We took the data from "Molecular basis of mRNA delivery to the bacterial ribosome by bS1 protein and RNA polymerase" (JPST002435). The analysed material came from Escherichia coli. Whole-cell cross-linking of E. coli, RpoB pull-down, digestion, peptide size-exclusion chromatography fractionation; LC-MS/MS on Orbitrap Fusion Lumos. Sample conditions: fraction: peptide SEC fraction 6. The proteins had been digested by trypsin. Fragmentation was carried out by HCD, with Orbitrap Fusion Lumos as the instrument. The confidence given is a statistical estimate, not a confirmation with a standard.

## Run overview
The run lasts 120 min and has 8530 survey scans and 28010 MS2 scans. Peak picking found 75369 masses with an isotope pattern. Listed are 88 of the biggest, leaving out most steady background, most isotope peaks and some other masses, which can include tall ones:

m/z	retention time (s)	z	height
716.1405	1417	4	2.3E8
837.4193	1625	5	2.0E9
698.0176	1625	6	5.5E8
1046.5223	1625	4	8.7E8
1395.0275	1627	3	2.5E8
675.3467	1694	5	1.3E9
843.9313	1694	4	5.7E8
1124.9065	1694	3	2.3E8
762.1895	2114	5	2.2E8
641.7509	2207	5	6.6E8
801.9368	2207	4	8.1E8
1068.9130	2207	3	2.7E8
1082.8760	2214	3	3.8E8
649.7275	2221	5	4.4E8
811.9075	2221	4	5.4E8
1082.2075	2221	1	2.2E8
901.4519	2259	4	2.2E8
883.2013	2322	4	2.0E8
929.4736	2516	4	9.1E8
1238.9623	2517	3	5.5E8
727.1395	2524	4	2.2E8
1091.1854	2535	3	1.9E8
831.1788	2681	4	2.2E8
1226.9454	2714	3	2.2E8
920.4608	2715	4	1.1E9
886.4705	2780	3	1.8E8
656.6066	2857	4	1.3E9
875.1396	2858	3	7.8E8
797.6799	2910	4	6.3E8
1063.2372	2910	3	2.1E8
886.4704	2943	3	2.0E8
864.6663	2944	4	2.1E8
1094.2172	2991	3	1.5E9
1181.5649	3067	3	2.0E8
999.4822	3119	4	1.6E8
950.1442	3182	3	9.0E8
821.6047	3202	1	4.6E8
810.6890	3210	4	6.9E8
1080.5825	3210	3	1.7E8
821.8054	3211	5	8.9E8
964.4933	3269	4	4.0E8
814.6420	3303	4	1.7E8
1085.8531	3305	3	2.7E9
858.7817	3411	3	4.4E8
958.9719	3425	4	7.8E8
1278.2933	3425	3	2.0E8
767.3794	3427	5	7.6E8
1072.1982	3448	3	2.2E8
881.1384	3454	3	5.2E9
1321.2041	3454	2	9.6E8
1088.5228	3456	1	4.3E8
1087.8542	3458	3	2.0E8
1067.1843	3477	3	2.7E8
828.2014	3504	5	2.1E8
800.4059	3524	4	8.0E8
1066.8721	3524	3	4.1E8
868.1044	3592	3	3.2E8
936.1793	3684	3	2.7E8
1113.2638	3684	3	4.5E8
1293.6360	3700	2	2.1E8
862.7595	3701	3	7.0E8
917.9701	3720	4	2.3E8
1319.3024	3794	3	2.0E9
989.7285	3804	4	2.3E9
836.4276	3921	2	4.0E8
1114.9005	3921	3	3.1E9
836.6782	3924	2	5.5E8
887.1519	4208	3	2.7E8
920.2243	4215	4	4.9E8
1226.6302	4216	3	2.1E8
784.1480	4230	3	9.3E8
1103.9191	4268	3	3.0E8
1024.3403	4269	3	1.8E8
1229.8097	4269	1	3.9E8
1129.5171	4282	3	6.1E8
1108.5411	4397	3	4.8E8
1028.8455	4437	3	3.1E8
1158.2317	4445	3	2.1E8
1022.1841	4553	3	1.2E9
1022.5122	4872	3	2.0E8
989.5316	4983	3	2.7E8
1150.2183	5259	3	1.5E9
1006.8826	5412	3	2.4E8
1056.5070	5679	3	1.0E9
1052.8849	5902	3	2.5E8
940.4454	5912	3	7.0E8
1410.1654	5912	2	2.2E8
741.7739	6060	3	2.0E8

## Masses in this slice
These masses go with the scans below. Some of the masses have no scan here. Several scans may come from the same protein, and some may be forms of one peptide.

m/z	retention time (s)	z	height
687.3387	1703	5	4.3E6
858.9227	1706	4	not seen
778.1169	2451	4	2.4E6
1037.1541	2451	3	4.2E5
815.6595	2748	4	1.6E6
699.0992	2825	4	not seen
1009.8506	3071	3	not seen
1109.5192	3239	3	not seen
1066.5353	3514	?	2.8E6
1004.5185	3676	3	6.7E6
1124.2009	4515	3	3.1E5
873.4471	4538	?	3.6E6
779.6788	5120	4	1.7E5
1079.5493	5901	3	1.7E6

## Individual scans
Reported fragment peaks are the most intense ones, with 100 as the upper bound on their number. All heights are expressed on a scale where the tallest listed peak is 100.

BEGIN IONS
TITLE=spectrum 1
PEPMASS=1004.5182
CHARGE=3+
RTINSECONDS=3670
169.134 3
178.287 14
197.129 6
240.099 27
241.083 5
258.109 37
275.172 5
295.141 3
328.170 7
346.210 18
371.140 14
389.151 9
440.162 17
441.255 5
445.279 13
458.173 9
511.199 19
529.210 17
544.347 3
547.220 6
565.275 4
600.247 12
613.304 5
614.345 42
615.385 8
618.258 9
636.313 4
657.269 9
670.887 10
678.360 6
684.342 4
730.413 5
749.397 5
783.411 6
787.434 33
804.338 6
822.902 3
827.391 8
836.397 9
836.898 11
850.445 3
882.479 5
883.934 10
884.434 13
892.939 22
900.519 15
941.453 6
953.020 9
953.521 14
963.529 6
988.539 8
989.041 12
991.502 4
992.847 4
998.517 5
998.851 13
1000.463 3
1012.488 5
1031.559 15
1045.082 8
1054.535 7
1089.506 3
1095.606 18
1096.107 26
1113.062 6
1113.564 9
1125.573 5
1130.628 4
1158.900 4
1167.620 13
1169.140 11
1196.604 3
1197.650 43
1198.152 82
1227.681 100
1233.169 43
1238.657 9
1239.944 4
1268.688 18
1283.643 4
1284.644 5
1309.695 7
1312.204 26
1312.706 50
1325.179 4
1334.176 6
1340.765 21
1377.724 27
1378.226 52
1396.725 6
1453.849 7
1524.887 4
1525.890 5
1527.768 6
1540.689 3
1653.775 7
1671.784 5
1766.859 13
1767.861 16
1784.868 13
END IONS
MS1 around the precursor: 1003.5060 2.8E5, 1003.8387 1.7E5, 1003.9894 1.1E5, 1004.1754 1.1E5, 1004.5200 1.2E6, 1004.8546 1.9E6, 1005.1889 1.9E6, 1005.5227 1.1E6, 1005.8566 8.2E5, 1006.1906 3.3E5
ID: EQMSAAGFTLAGADHAIIPVMLGDAVVAQK (0.99)
Fragment matches: 169.134 = internal PV-CO, 197.129 = internal PV, 240.099 = b2-H2O, 241.083 = b2-NH3, 258.109 = b2, 275.172 = y2, 328.170 = internal PVM, 346.210 = y3, 371.140 = b3-H2O, 389.151 = b3, 441.255 = internal IPVM, 445.279 = y4, 458.173 = b4-H2O, 529.210 = b5-H2O, 544.347 = y5, 547.220 = b5, 600.247 = b6-H2O, 613.304 = internal PVMLGD, 614.345 = y12²⁺, 615.385 = y6, 618.258 = b6, 657.269 = b7-H2O, 670.887 = y13²⁺, 730.413 = y7, 787.434 = y8, 804.338 = b8-H2O, 827.391 = b17-H2O²⁺, 836.397 = b17²⁺, 836.898 = b17²⁺+i, 883.934 = b18-H2O²⁺, 884.434 = b18-H2O²⁺+i, 892.939 = b18²⁺, 900.519 = y9, 953.020 = y19²⁺, 953.521 = y19²⁺+i, 988.539 = y20²⁺, 989.041 = y20²⁺+i, 998.517 = prec-H2O³⁺, 998.851 = prec-NH3³⁺, 1031.559 = y10, 1045.082 = y21²⁺, 1089.506 = b11-H2O, 1095.606 = y22²⁺, 1096.107 = y22²⁺+i, 1113.062 = b22²⁺, 1113.564 = b22²⁺+i, 1130.628 = y11, 1169.140 = y23²⁺, 1197.650 = y24²⁺, 1198.152 = y24²⁺+i, 1227.681 = y12, 1233.169 = y25²⁺, 1268.688 = y26²⁺, 1312.204 = y27²⁺, 1312.706 = y27²⁺+i, 1340.765 = y13, 1377.724 = y28²⁺, 1378.226 = y28²⁺+i, 1453.849 = y14, 1524.887 = y15, 1525.890 = y15+i, 1540.689 = b16-H2O, 1653.775 = b17-H2O, 1671.784 = b17, 1766.859 = b18-H2O, 1767.861 = b18-H2O+i, 1784.868 = b18

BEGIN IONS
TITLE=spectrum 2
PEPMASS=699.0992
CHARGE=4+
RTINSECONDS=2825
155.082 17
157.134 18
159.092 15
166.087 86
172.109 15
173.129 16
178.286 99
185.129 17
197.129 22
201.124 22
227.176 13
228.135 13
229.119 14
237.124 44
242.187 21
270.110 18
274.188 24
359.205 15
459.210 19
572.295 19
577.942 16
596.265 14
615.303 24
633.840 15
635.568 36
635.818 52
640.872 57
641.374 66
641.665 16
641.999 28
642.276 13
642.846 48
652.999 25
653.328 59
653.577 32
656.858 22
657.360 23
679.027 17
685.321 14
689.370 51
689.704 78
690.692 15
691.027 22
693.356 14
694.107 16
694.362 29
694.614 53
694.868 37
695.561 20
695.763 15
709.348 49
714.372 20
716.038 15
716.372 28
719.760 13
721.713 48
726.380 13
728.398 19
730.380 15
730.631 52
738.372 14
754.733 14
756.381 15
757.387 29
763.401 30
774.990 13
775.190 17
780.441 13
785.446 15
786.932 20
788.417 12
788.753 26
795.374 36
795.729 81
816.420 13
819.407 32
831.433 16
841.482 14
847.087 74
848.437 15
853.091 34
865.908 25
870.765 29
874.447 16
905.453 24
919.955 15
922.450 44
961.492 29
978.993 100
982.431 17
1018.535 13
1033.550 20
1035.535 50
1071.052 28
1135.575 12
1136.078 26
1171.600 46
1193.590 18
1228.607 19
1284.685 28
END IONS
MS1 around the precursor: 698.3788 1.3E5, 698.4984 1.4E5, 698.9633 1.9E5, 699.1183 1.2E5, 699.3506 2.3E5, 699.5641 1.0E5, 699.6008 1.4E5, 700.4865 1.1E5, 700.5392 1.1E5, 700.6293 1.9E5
ID: LAFENPLSHHFAHNDLLLAEDATAF (0.90)
Fragment matches: 157.134 = a2, 166.087 = y1, 185.129 = b2, 237.124 = y2, 572.295 = internal PLSHH, 615.303 = b16³⁺, 652.999 = b17³⁺, 690.692 = b18³⁺, 691.027 = b18³⁺+i, 714.372 = b19³⁺, 757.387 = b20³⁺, 795.729 = b21³⁺, 819.407 = b22³⁺, 853.091 = b23³⁺, 865.908 = b15²⁺, 922.450 = b16²⁺, 978.993 = b17²⁺, 1035.535 = b18²⁺, 1071.052 = b19²⁺, 1135.575 = b20²⁺, 1136.078 = b20²⁺+i, 1228.607 = b22²⁺

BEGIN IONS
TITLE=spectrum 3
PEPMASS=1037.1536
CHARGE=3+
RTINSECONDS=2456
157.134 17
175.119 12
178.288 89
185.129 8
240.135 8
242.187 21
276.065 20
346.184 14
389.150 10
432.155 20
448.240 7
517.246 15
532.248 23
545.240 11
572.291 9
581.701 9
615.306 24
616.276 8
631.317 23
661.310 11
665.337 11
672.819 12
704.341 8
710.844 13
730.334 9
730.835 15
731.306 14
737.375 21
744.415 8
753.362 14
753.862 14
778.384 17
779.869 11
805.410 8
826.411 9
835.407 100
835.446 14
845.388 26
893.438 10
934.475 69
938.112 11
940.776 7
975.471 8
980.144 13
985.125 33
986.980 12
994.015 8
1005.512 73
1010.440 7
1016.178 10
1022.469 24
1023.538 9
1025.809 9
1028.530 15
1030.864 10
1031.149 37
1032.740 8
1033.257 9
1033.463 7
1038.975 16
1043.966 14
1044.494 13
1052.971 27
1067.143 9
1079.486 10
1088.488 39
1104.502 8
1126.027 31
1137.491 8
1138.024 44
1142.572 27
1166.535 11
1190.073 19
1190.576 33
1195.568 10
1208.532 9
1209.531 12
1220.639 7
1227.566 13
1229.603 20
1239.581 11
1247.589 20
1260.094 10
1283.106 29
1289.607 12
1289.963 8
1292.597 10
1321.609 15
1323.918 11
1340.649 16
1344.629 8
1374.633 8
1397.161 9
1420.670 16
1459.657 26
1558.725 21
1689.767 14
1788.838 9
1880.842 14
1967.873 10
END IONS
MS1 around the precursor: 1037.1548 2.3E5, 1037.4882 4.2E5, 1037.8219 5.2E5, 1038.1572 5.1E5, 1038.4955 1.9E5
ID: GVC[Carbamidomethyl]DLADKYDALVMVDDSHAVGFVGENGR (0.99)
Fragment matches: 157.134 = internal LA-CO, 175.119 = y1, 185.129 = internal LA, 276.065 = internal C[Carbamidomethyl]D, 346.184 = y3, 389.150 = internal C[Carbamidomethyl]DL, 432.155 = b4, 517.246 = a5, 532.248 = y5, 545.240 = b5, 615.306 = y12²⁺, 616.276 = b6, 631.317 = y6, 661.310 = b12²⁺, 672.819 = y13²⁺, 710.844 = b13²⁺, 730.334 = y14²⁺, 730.835 = y14²⁺+i, 731.306 = b7, 778.384 = y7, 779.869 = y15²⁺, 835.407 = y8, 845.388 = y16²⁺, 934.475 = y9, 985.125 = y27³⁺, 986.980 = y19²⁺, 1005.512 = y10, 1022.469 = b9, 1031.149 = prec-H2O³⁺, 1043.966 = b19-H2O²⁺, 1044.494 = y20²⁺, 1052.971 = b19²⁺, 1079.486 = b20-H2O²⁺, 1088.488 = b20²⁺, 1126.027 = y21²⁺, 1137.491 = b10, 1138.024 = b21²⁺, 1142.572 = y11, 1166.535 = b22²⁺, 1190.073 = y22²⁺, 1190.576 = y22²⁺+i, 1208.532 = b11, 1209.531 = b11+i, 1229.603 = y12, 1247.589 = y23²⁺, 1283.106 = y24²⁺, 1289.607 = b24²⁺, 1321.609 = b12, 1344.629 = y13, 1397.161 = y26²⁺, 1420.670 = b13, 1459.657 = y14, 1558.725 = y15, 1689.767 = y16, 1788.838 = y17, 1880.842 = b17, 1967.873 = b18

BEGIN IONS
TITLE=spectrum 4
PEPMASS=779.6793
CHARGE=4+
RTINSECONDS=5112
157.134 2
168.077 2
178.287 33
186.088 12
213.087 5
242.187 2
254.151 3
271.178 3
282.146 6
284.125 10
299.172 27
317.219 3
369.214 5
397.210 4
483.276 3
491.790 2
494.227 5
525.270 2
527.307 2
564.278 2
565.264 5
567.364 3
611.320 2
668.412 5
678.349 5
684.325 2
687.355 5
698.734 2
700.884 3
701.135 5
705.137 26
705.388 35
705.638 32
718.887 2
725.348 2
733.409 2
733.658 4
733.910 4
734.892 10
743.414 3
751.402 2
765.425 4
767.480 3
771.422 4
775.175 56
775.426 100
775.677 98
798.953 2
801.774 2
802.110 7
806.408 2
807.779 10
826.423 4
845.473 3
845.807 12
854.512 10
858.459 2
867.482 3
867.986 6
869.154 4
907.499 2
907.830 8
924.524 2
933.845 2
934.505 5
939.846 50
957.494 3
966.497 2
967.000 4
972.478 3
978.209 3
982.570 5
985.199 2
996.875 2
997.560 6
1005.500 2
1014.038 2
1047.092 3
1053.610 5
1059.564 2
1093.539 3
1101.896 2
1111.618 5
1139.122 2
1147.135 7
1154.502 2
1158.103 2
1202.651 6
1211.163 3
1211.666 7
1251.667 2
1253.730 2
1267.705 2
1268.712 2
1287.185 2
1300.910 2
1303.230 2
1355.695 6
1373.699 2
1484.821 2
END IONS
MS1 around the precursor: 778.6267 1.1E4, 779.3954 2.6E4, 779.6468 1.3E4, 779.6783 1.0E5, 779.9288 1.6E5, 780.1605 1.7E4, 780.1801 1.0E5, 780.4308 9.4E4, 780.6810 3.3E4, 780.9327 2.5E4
ID: QGLPDAIQAEVFLHLTESLAQSVTHIAVK (0.99)
Fragment matches: 168.077 = b2-H2O, 186.088 = b2, 213.087 = internal PD, 271.178 = a3, 282.146 = b3-NH3, 284.125 = internal PDA, 299.172 = b3, 317.219 = y3, 397.210 = internal LPDA, 483.276 = y9-NH3²⁺, 491.790 = y9²⁺, 494.227 = b5-NH3, 525.270 = internal PDAIQ, 527.307 = y10²⁺, 564.278 = b6-H2O, 565.264 = b6-NH3, 567.364 = y5, 668.412 = y6, 678.349 = b7-NH3, 705.137 = y26⁴⁺, 705.388 = y26⁴⁺+i, 705.638 = y26⁴⁺+2i, 733.409 = y14-H2O²⁺, 751.402 = b14-H2O²⁺, 767.480 = y7, 775.175 = prec-H2O⁴⁺, 775.426 = prec-NH3⁴⁺, 775.677 = prec-NH3⁴⁺+i, 798.953 = y15²⁺, 806.408 = b8-NH3, 807.779 = y22³⁺, 845.473 = y23³⁺, 854.512 = y8, 858.459 = b16-H2O²⁺, 867.482 = y16²⁺, 867.986 = y16²⁺+i, 869.154 = y24³⁺, 907.499 = y25³⁺, 939.846 = y26³⁺, 966.497 = b18-H2O²⁺, 967.000 = b18-NH3²⁺, 982.570 = y9, 997.560 = y18²⁺, 1005.500 = b10-H2O, 1047.092 = y19²⁺, 1053.610 = y10, 1111.618 = y20²⁺, 1147.135 = y21²⁺, 1202.651 = y22-NH3²⁺, 1211.163 = y22²⁺, 1211.666 = y22²⁺+i, 1253.730 = y12, 1267.705 = y23²⁺, 1303.230 = y24²⁺

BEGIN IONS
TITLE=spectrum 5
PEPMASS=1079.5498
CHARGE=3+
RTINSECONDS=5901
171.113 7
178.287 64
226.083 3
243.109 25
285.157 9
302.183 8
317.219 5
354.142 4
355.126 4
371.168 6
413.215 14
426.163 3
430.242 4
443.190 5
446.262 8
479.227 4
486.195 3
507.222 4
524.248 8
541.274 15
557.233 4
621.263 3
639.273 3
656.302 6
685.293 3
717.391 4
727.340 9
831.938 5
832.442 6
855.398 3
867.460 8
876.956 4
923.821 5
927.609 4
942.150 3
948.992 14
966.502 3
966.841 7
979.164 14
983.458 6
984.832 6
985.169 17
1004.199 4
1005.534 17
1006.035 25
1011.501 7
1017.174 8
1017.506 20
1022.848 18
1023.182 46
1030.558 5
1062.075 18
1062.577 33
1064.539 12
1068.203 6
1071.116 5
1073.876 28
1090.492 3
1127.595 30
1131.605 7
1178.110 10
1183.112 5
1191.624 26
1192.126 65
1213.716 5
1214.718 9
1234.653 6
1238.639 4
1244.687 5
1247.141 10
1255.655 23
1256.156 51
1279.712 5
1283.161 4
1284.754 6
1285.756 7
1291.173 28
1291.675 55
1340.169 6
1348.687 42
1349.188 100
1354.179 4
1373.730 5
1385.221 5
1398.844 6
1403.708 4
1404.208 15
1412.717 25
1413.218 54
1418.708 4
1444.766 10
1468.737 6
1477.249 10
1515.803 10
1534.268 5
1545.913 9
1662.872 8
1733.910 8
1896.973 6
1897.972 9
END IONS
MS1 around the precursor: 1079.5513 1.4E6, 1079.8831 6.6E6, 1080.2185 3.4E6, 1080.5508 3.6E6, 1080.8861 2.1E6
ID: GINQQDAQQMIIYAFAAELTEALRDEGLK (0.99)
Fragment matches: 171.113 = b2, 285.157 = b3, 317.219 = y3, 371.168 = internal NQQ, 413.215 = b4, 443.190 = internal QQDA, 446.262 = y4, 486.195 = internal NQQD, 524.248 = b5-NH3, 541.274 = b5, 639.273 = b6-NH3, 656.302 = b6, 717.391 = y6, 727.340 = b7, 831.938 = y15²⁺, 832.442 = y15²⁺+i, 855.398 = b8, 867.460 = y16²⁺, 948.992 = y17²⁺, 983.458 = b9, 984.832 = y26³⁺, 985.169 = y26³⁺+i, 1005.534 = y18²⁺, 1006.035 = y18²⁺+i, 1022.848 = y27³⁺, 1023.182 = y27³⁺+i, 1030.558 = y9, 1062.075 = y19²⁺, 1062.577 = y19²⁺+i, 1073.876 = prec-NH3³⁺, 1127.595 = y20²⁺, 1131.605 = y10, 1183.112 = y21-NH3²⁺, 1191.624 = y21²⁺, 1192.126 = y21²⁺+i, 1244.687 = y11, 1247.141 = y22-NH3²⁺, 1255.655 = y22²⁺, 1256.156 = y22²⁺+i, 1291.173 = y23²⁺, 1291.675 = y23²⁺+i, 1340.169 = y24-NH3²⁺, 1348.687 = y24²⁺, 1349.188 = y24²⁺+i, 1373.730 = y12, 1403.708 = y25-H2O²⁺, 1404.208 = y25-NH3²⁺, 1412.717 = y25²⁺, 1413.218 = y25²⁺+i, 1444.766 = y13, 1515.803 = y14, 1662.872 = y15, 1733.910 = y16, 1896.973 = y17, 1897.972 = y17+i

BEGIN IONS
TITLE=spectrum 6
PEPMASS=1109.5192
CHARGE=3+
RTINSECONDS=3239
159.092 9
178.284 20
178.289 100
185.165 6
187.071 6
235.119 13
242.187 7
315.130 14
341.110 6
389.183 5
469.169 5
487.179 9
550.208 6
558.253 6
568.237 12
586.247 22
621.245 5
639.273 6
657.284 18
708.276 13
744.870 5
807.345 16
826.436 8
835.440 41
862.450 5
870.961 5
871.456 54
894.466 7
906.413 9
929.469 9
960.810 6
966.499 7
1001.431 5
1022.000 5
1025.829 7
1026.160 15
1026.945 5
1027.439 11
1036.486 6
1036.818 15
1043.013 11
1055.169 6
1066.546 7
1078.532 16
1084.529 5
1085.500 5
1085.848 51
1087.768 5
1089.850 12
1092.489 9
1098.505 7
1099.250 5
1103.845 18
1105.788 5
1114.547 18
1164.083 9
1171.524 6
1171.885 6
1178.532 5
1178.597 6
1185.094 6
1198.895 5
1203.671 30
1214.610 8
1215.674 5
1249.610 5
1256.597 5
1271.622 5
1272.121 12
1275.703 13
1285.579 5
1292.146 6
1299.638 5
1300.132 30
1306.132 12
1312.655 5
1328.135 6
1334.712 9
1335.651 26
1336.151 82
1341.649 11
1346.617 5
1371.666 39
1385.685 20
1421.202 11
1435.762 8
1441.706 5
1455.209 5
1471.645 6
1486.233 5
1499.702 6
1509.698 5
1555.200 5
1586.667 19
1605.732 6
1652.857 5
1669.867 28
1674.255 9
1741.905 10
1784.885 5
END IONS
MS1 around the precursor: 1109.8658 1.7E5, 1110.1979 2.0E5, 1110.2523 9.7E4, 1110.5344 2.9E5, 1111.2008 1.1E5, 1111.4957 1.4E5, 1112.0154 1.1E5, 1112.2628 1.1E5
ID: unidentified

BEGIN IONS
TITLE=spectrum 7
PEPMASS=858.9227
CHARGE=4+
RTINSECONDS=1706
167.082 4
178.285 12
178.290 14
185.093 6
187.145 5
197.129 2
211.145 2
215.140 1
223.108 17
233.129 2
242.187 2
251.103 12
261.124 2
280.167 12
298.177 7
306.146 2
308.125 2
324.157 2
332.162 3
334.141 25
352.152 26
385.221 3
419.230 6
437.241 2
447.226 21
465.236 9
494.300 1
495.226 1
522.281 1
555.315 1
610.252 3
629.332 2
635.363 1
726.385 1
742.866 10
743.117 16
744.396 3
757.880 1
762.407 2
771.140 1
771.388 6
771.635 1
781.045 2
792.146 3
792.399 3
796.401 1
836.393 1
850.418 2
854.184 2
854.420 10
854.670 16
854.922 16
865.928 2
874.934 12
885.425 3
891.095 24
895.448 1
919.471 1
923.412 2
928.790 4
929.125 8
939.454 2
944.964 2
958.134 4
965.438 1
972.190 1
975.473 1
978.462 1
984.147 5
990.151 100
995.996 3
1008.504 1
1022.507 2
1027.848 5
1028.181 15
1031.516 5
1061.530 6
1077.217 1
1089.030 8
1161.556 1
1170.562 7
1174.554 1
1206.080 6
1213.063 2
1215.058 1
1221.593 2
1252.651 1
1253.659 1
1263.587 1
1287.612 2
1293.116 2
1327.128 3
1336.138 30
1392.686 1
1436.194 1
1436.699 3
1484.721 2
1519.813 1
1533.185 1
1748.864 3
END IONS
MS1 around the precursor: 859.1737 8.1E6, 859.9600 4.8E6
ID: SYTLPSLPYAYDALEPHFDKQTMEIHHTK (0.99)
Fragment matches: 167.082 = internal PS-H2O, 185.093 = internal PS, 187.145 = internal TL-CO, 197.129 = internal TL-H2O, 211.145 = internal LP, 215.140 = internal TL, 223.108 = a2, 233.129 = internal PY-CO, 251.103 = b2, 261.124 = internal PY, 280.167 = internal LPS-H2O, 298.177 = internal LPS, 324.157 = a3, 332.162 = internal PYA, 334.141 = b3-H2O, 352.152 = b3, 385.221 = y3, 437.241 = a4, 447.226 = b4-H2O, 465.236 = b4, 495.226 = internal PYAY, 522.281 = y4, 610.252 = internal PYAYD, 629.332 = internal PSLPYA, 635.363 = y5, 744.396 = b7-H2O, 757.880 = y12²⁺, 762.407 = b7, 771.140 = y26⁴⁺, 796.401 = y27⁴⁺, 854.420 = prec-H2O⁴⁺, 854.670 = prec-NH3⁴⁺, 854.922 = prec-NH3⁴⁺+i, 865.928 = y14-H2O²⁺, 874.934 = y14²⁺, 891.095 = y22³⁺, 895.448 = y7, 928.790 = y23³⁺, 929.125 = y23³⁺+i, 939.454 = y15²⁺, 990.151 = y25³⁺, 995.996 = y16²⁺, 1027.848 = y26³⁺, 1028.181 = y26³⁺+i, 1031.516 = y17²⁺, 1061.530 = y27³⁺, 1089.030 = y18²⁺, 1161.556 = y19-H2O²⁺, 1170.562 = y19²⁺, 1206.080 = y20²⁺, 1252.651 = y10, 1253.659 = y10+i, 1287.612 = y21²⁺, 1327.128 = y22-H2O²⁺, 1336.138 = y22²⁺, 1392.686 = y23²⁺, 1436.194 = y24²⁺, 1436.699 = y24²⁺+i, 1484.721 = y25²⁺, 1748.864 = y14

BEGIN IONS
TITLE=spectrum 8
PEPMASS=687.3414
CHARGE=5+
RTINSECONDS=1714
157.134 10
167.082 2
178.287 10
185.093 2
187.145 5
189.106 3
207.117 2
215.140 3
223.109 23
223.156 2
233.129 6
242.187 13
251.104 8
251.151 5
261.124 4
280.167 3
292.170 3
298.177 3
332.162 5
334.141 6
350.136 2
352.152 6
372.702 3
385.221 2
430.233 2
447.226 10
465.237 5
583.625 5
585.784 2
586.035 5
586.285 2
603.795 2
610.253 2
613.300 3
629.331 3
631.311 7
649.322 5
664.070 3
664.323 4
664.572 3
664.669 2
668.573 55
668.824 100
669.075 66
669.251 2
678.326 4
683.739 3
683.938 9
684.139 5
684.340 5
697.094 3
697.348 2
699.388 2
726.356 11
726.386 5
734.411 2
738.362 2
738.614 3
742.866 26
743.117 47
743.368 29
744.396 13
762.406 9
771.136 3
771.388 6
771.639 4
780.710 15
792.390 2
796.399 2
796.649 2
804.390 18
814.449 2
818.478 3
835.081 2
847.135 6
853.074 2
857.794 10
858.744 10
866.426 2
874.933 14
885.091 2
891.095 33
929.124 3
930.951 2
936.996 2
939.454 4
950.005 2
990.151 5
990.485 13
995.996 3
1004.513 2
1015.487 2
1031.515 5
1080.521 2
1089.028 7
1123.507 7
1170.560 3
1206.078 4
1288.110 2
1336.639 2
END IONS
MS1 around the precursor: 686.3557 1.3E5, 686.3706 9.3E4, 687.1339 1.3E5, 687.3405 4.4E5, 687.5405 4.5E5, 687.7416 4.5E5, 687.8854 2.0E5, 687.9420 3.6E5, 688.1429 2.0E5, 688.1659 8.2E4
The same neutral mass as scan 7, in a different charge state and at about the same time. Recurring here: scan 7's y15²⁺, y16²⁺, y17²⁺, y18²⁺, y19²⁺, y20²⁺, y22³⁺ and y25³⁺.
ID: SYTLPSLPYAYDALEPHFDKQTMEIHHTK (0.99)
Fragment matches: 223.109 = a2, 251.104 = b2, 280.167 = internal LPS-H2O, 298.177 = internal LPS, 332.162 = internal PYA, 334.141 = b3-H2O, 350.136 = internal AYD, 352.152 = b3, 385.221 = y3, 447.226 = b4-H2O, 465.237 = b4, 583.625 = y14³⁺, 610.253 = internal PYAYD, 629.331 = internal PSLPYA, 631.311 = b6-H2O, 649.322 = b6, 683.739 = prec-H2O⁵⁺, 683.938 = prec-NH3⁵⁺, 684.139 = prec-NH3⁵⁺+i, 684.340 = y11²⁺, 726.356 = y18³⁺, 734.411 = a7, 744.396 = b7-H2O, 762.406 = b7, 780.710 = y19³⁺, 804.390 = y20³⁺, 858.744 = y21³⁺, 866.426 = y14-NH3²⁺, 874.933 = y14²⁺, 891.095 = y22³⁺, 939.454 = y15²⁺, 990.151 = y25³⁺, 990.485 = y25³⁺+i, 995.996 = y16²⁺, 1004.513 = b9-H2O, 1031.515 = y17²⁺, 1080.521 = y18-NH3²⁺, 1089.028 = y18²⁺, 1170.560 = y19²⁺, 1206.078 = y20²⁺

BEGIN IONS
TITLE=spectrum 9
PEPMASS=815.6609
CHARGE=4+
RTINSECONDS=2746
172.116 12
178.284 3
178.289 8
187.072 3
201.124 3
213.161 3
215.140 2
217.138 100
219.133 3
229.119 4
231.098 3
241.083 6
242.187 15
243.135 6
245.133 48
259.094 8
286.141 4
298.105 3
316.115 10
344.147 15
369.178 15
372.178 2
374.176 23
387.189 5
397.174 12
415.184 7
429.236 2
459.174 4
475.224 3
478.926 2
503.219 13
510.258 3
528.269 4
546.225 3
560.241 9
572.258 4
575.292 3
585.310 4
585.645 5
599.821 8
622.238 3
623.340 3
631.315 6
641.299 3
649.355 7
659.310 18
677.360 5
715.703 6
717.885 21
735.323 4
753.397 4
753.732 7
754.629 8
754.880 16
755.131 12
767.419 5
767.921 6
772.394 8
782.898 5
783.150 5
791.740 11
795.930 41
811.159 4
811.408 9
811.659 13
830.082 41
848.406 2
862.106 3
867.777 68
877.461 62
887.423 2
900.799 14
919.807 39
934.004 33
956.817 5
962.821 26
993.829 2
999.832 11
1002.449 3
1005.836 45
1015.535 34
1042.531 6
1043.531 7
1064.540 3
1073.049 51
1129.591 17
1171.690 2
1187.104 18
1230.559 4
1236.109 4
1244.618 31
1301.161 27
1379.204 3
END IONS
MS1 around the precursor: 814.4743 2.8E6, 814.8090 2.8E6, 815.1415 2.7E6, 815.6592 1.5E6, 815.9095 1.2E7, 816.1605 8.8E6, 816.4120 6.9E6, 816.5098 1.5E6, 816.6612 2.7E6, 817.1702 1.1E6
ID: unknown

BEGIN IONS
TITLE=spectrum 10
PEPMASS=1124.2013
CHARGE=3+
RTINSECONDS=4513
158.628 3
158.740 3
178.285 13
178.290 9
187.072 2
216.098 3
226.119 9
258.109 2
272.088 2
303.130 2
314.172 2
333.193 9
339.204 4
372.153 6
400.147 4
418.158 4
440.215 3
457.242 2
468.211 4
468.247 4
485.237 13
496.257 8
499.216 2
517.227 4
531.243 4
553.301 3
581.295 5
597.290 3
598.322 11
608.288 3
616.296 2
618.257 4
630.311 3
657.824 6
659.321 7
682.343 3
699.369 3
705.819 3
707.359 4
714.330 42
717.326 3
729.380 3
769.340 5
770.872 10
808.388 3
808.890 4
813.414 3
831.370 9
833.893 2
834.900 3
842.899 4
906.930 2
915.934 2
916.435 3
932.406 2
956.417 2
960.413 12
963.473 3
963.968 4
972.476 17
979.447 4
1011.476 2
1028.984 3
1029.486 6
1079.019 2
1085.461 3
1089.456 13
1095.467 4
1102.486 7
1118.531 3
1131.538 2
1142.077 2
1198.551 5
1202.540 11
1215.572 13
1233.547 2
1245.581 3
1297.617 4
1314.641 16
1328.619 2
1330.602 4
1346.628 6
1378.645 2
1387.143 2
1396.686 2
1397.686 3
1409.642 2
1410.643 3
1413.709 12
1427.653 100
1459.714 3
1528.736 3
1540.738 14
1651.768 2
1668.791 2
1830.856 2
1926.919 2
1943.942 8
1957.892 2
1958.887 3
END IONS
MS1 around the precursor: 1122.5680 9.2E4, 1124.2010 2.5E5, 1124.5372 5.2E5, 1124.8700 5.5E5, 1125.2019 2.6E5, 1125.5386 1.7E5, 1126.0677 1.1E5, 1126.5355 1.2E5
ID: DAANLLTNC[Carbamidomethyl]EIVVDSSQLPQLEEGDYYWK (0.99)
Fragment matches: 187.072 = b2, 216.098 = internal TN, 226.119 = internal PQ, 258.109 = b3, 303.130 = internal SSQ, 314.172 = internal VVD, 333.193 = y2, 339.204 = internal QLP, 372.153 = b4, 418.158 = internal DSSQ, 457.242 = a5, 468.211 = b5-NH3, 468.247 = internal PQLE, 485.237 = b5, 496.257 = y3, 581.295 = b6-NH3, 597.290 = internal PQLEE, 598.322 = b6, 659.321 = y4, 682.343 = b7-NH3, 699.369 = b7, 705.819 = y11-NH3²⁺, 714.330 = y11²⁺, 770.872 = y12²⁺, 813.414 = b8, 831.370 = y6, 834.900 = y13²⁺, 956.417 = b9-NH3, 960.413 = y7, 979.447 = y16²⁺, 1028.984 = y17²⁺, 1085.461 = b10-NH3, 1089.456 = y8, 1102.486 = b10, 1118.531 = prec-NH3³⁺, 1198.551 = b11-NH3, 1202.540 = y9, 1215.572 = b11, 1297.617 = b12-NH3, 1314.641 = b12, 1330.602 = y10, 1387.143 = y23²⁺, 1396.686 = b13-NH3, 1397.686 = b13-NH3+i, 1409.642 = y11-H2O, 1410.643 = y11-H2O+i, 1413.709 = b13, 1427.653 = y11, 1528.736 = b14, 1540.738 = y12, 1651.768 = y13-NH3, 1668.791 = y13, 1830.856 = b17, 1926.919 = b18-NH3, 1943.942 = b18, 1957.892 = y16, 1958.887 = y16+i

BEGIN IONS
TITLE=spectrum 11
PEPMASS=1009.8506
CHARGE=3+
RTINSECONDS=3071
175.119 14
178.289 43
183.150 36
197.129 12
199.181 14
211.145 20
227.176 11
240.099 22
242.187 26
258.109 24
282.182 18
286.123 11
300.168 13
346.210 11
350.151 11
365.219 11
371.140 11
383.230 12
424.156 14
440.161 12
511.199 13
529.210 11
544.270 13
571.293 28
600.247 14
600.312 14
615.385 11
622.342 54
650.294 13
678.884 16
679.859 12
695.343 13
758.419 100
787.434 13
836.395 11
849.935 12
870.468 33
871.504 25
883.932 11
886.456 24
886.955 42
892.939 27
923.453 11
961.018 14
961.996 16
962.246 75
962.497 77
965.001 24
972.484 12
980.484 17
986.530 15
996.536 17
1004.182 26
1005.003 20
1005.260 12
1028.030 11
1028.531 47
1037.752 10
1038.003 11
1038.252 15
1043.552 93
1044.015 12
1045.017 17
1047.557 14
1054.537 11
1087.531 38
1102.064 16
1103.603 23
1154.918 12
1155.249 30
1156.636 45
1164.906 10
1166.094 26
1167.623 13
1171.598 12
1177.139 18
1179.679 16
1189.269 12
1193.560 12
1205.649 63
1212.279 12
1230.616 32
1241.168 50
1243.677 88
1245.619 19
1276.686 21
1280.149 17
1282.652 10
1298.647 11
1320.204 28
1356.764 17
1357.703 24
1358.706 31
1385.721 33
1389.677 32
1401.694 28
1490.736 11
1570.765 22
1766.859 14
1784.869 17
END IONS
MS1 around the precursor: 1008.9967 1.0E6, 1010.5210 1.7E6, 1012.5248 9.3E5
Relative to scan 1, the neutral mass is about 16.00 Da heavier. Shared peaks include scan 1's b2, b17²⁺, b18, b18²⁺, y3, y6 and y8. Shifted by that mass, divided by the ion's charge: that scan's y10 to 1047.557, y12 to 1243.677, y12²⁺ to 622.342, y13 to 1356.764, y13²⁺ to 678.884.
ID: EQMSAAGFTLAGADHAIIPVM[Oxidation]LGDAVVAQK (0.99)
Fragment matches: 240.099 = b2-H2O, 258.109 = b2, 346.210 = y3, 371.140 = b3-H2O, 529.210 = b5-H2O, 600.247 = b6-H2O, 615.385 = y6, 622.342 = y12²⁺, 678.884 = y13²⁺, 787.434 = y8, 836.395 = b17²⁺, 883.932 = b18-H2O²⁺, 892.939 = b18²⁺, 961.018 = y19²⁺, 996.536 = y20²⁺, 1004.182 = prec-NH3³⁺, 1047.557 = y10, 1103.603 = y22²⁺, 1177.139 = y23²⁺, 1179.679 = y12-CH4SO, 1205.649 = y24²⁺, 1241.168 = y25²⁺, 1243.677 = y12, 1276.686 = y26²⁺, 1320.204 = y27²⁺, 1356.764 = y13, 1385.721 = y28²⁺, 1766.859 = b18-H2O, 1784.869 = b18

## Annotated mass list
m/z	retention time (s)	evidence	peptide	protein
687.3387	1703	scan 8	SYTLPSLPYAYDALEPHFDKQTMEIHHTK	sodA
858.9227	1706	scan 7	SYTLPSLPYAYDALEPHFDKQTMEIHHTK	sodA
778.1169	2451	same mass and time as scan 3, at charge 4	GVC[Carbamidomethyl]DLADKYDALVMVDDSHAVGFVGENGR	kbl
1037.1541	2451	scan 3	GVC[Carbamidomethyl]DLADKYDALVMVDDSHAVGFVGENGR	kbl
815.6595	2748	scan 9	unknown	-
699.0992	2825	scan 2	LAFENPLSHHFAHNDLLLAEDATAF	sufD
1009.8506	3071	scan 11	EQMSAAGFTLAGADHAIIPVM[Oxidation]LGDAVVAQK	kbl
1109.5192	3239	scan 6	unknown	-
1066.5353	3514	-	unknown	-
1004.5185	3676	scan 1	EQMSAAGFTLAGADHAIIPVMLGDAVVAQK	kbl
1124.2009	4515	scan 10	DAANLLTNC[Carbamidomethyl]EIVVDSSQLPQLEEGDYYWK	rimM
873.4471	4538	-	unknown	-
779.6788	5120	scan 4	QGLPDAIQAEVFLHLTESLAQSVTHIAVK	sufD
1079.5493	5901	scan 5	GINQQDAQQMIIYAFAAELTEALRDEGLK	sufD

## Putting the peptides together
- Scans 1, 3 and 11: 2 peptides of 2-amino-3-ketobutyrate coenzyme A ligase (kbl, P0AB78). These scans cover residues 195-223 and 311-340 of its 398 residues.
- Scans 2, 4 and 5: 3 peptides of Iron-sulfur cluster assembly protein SufD (sufD, P77689). These scans cover residues 115-143, 218-242 and 379-407 of its 423 residues.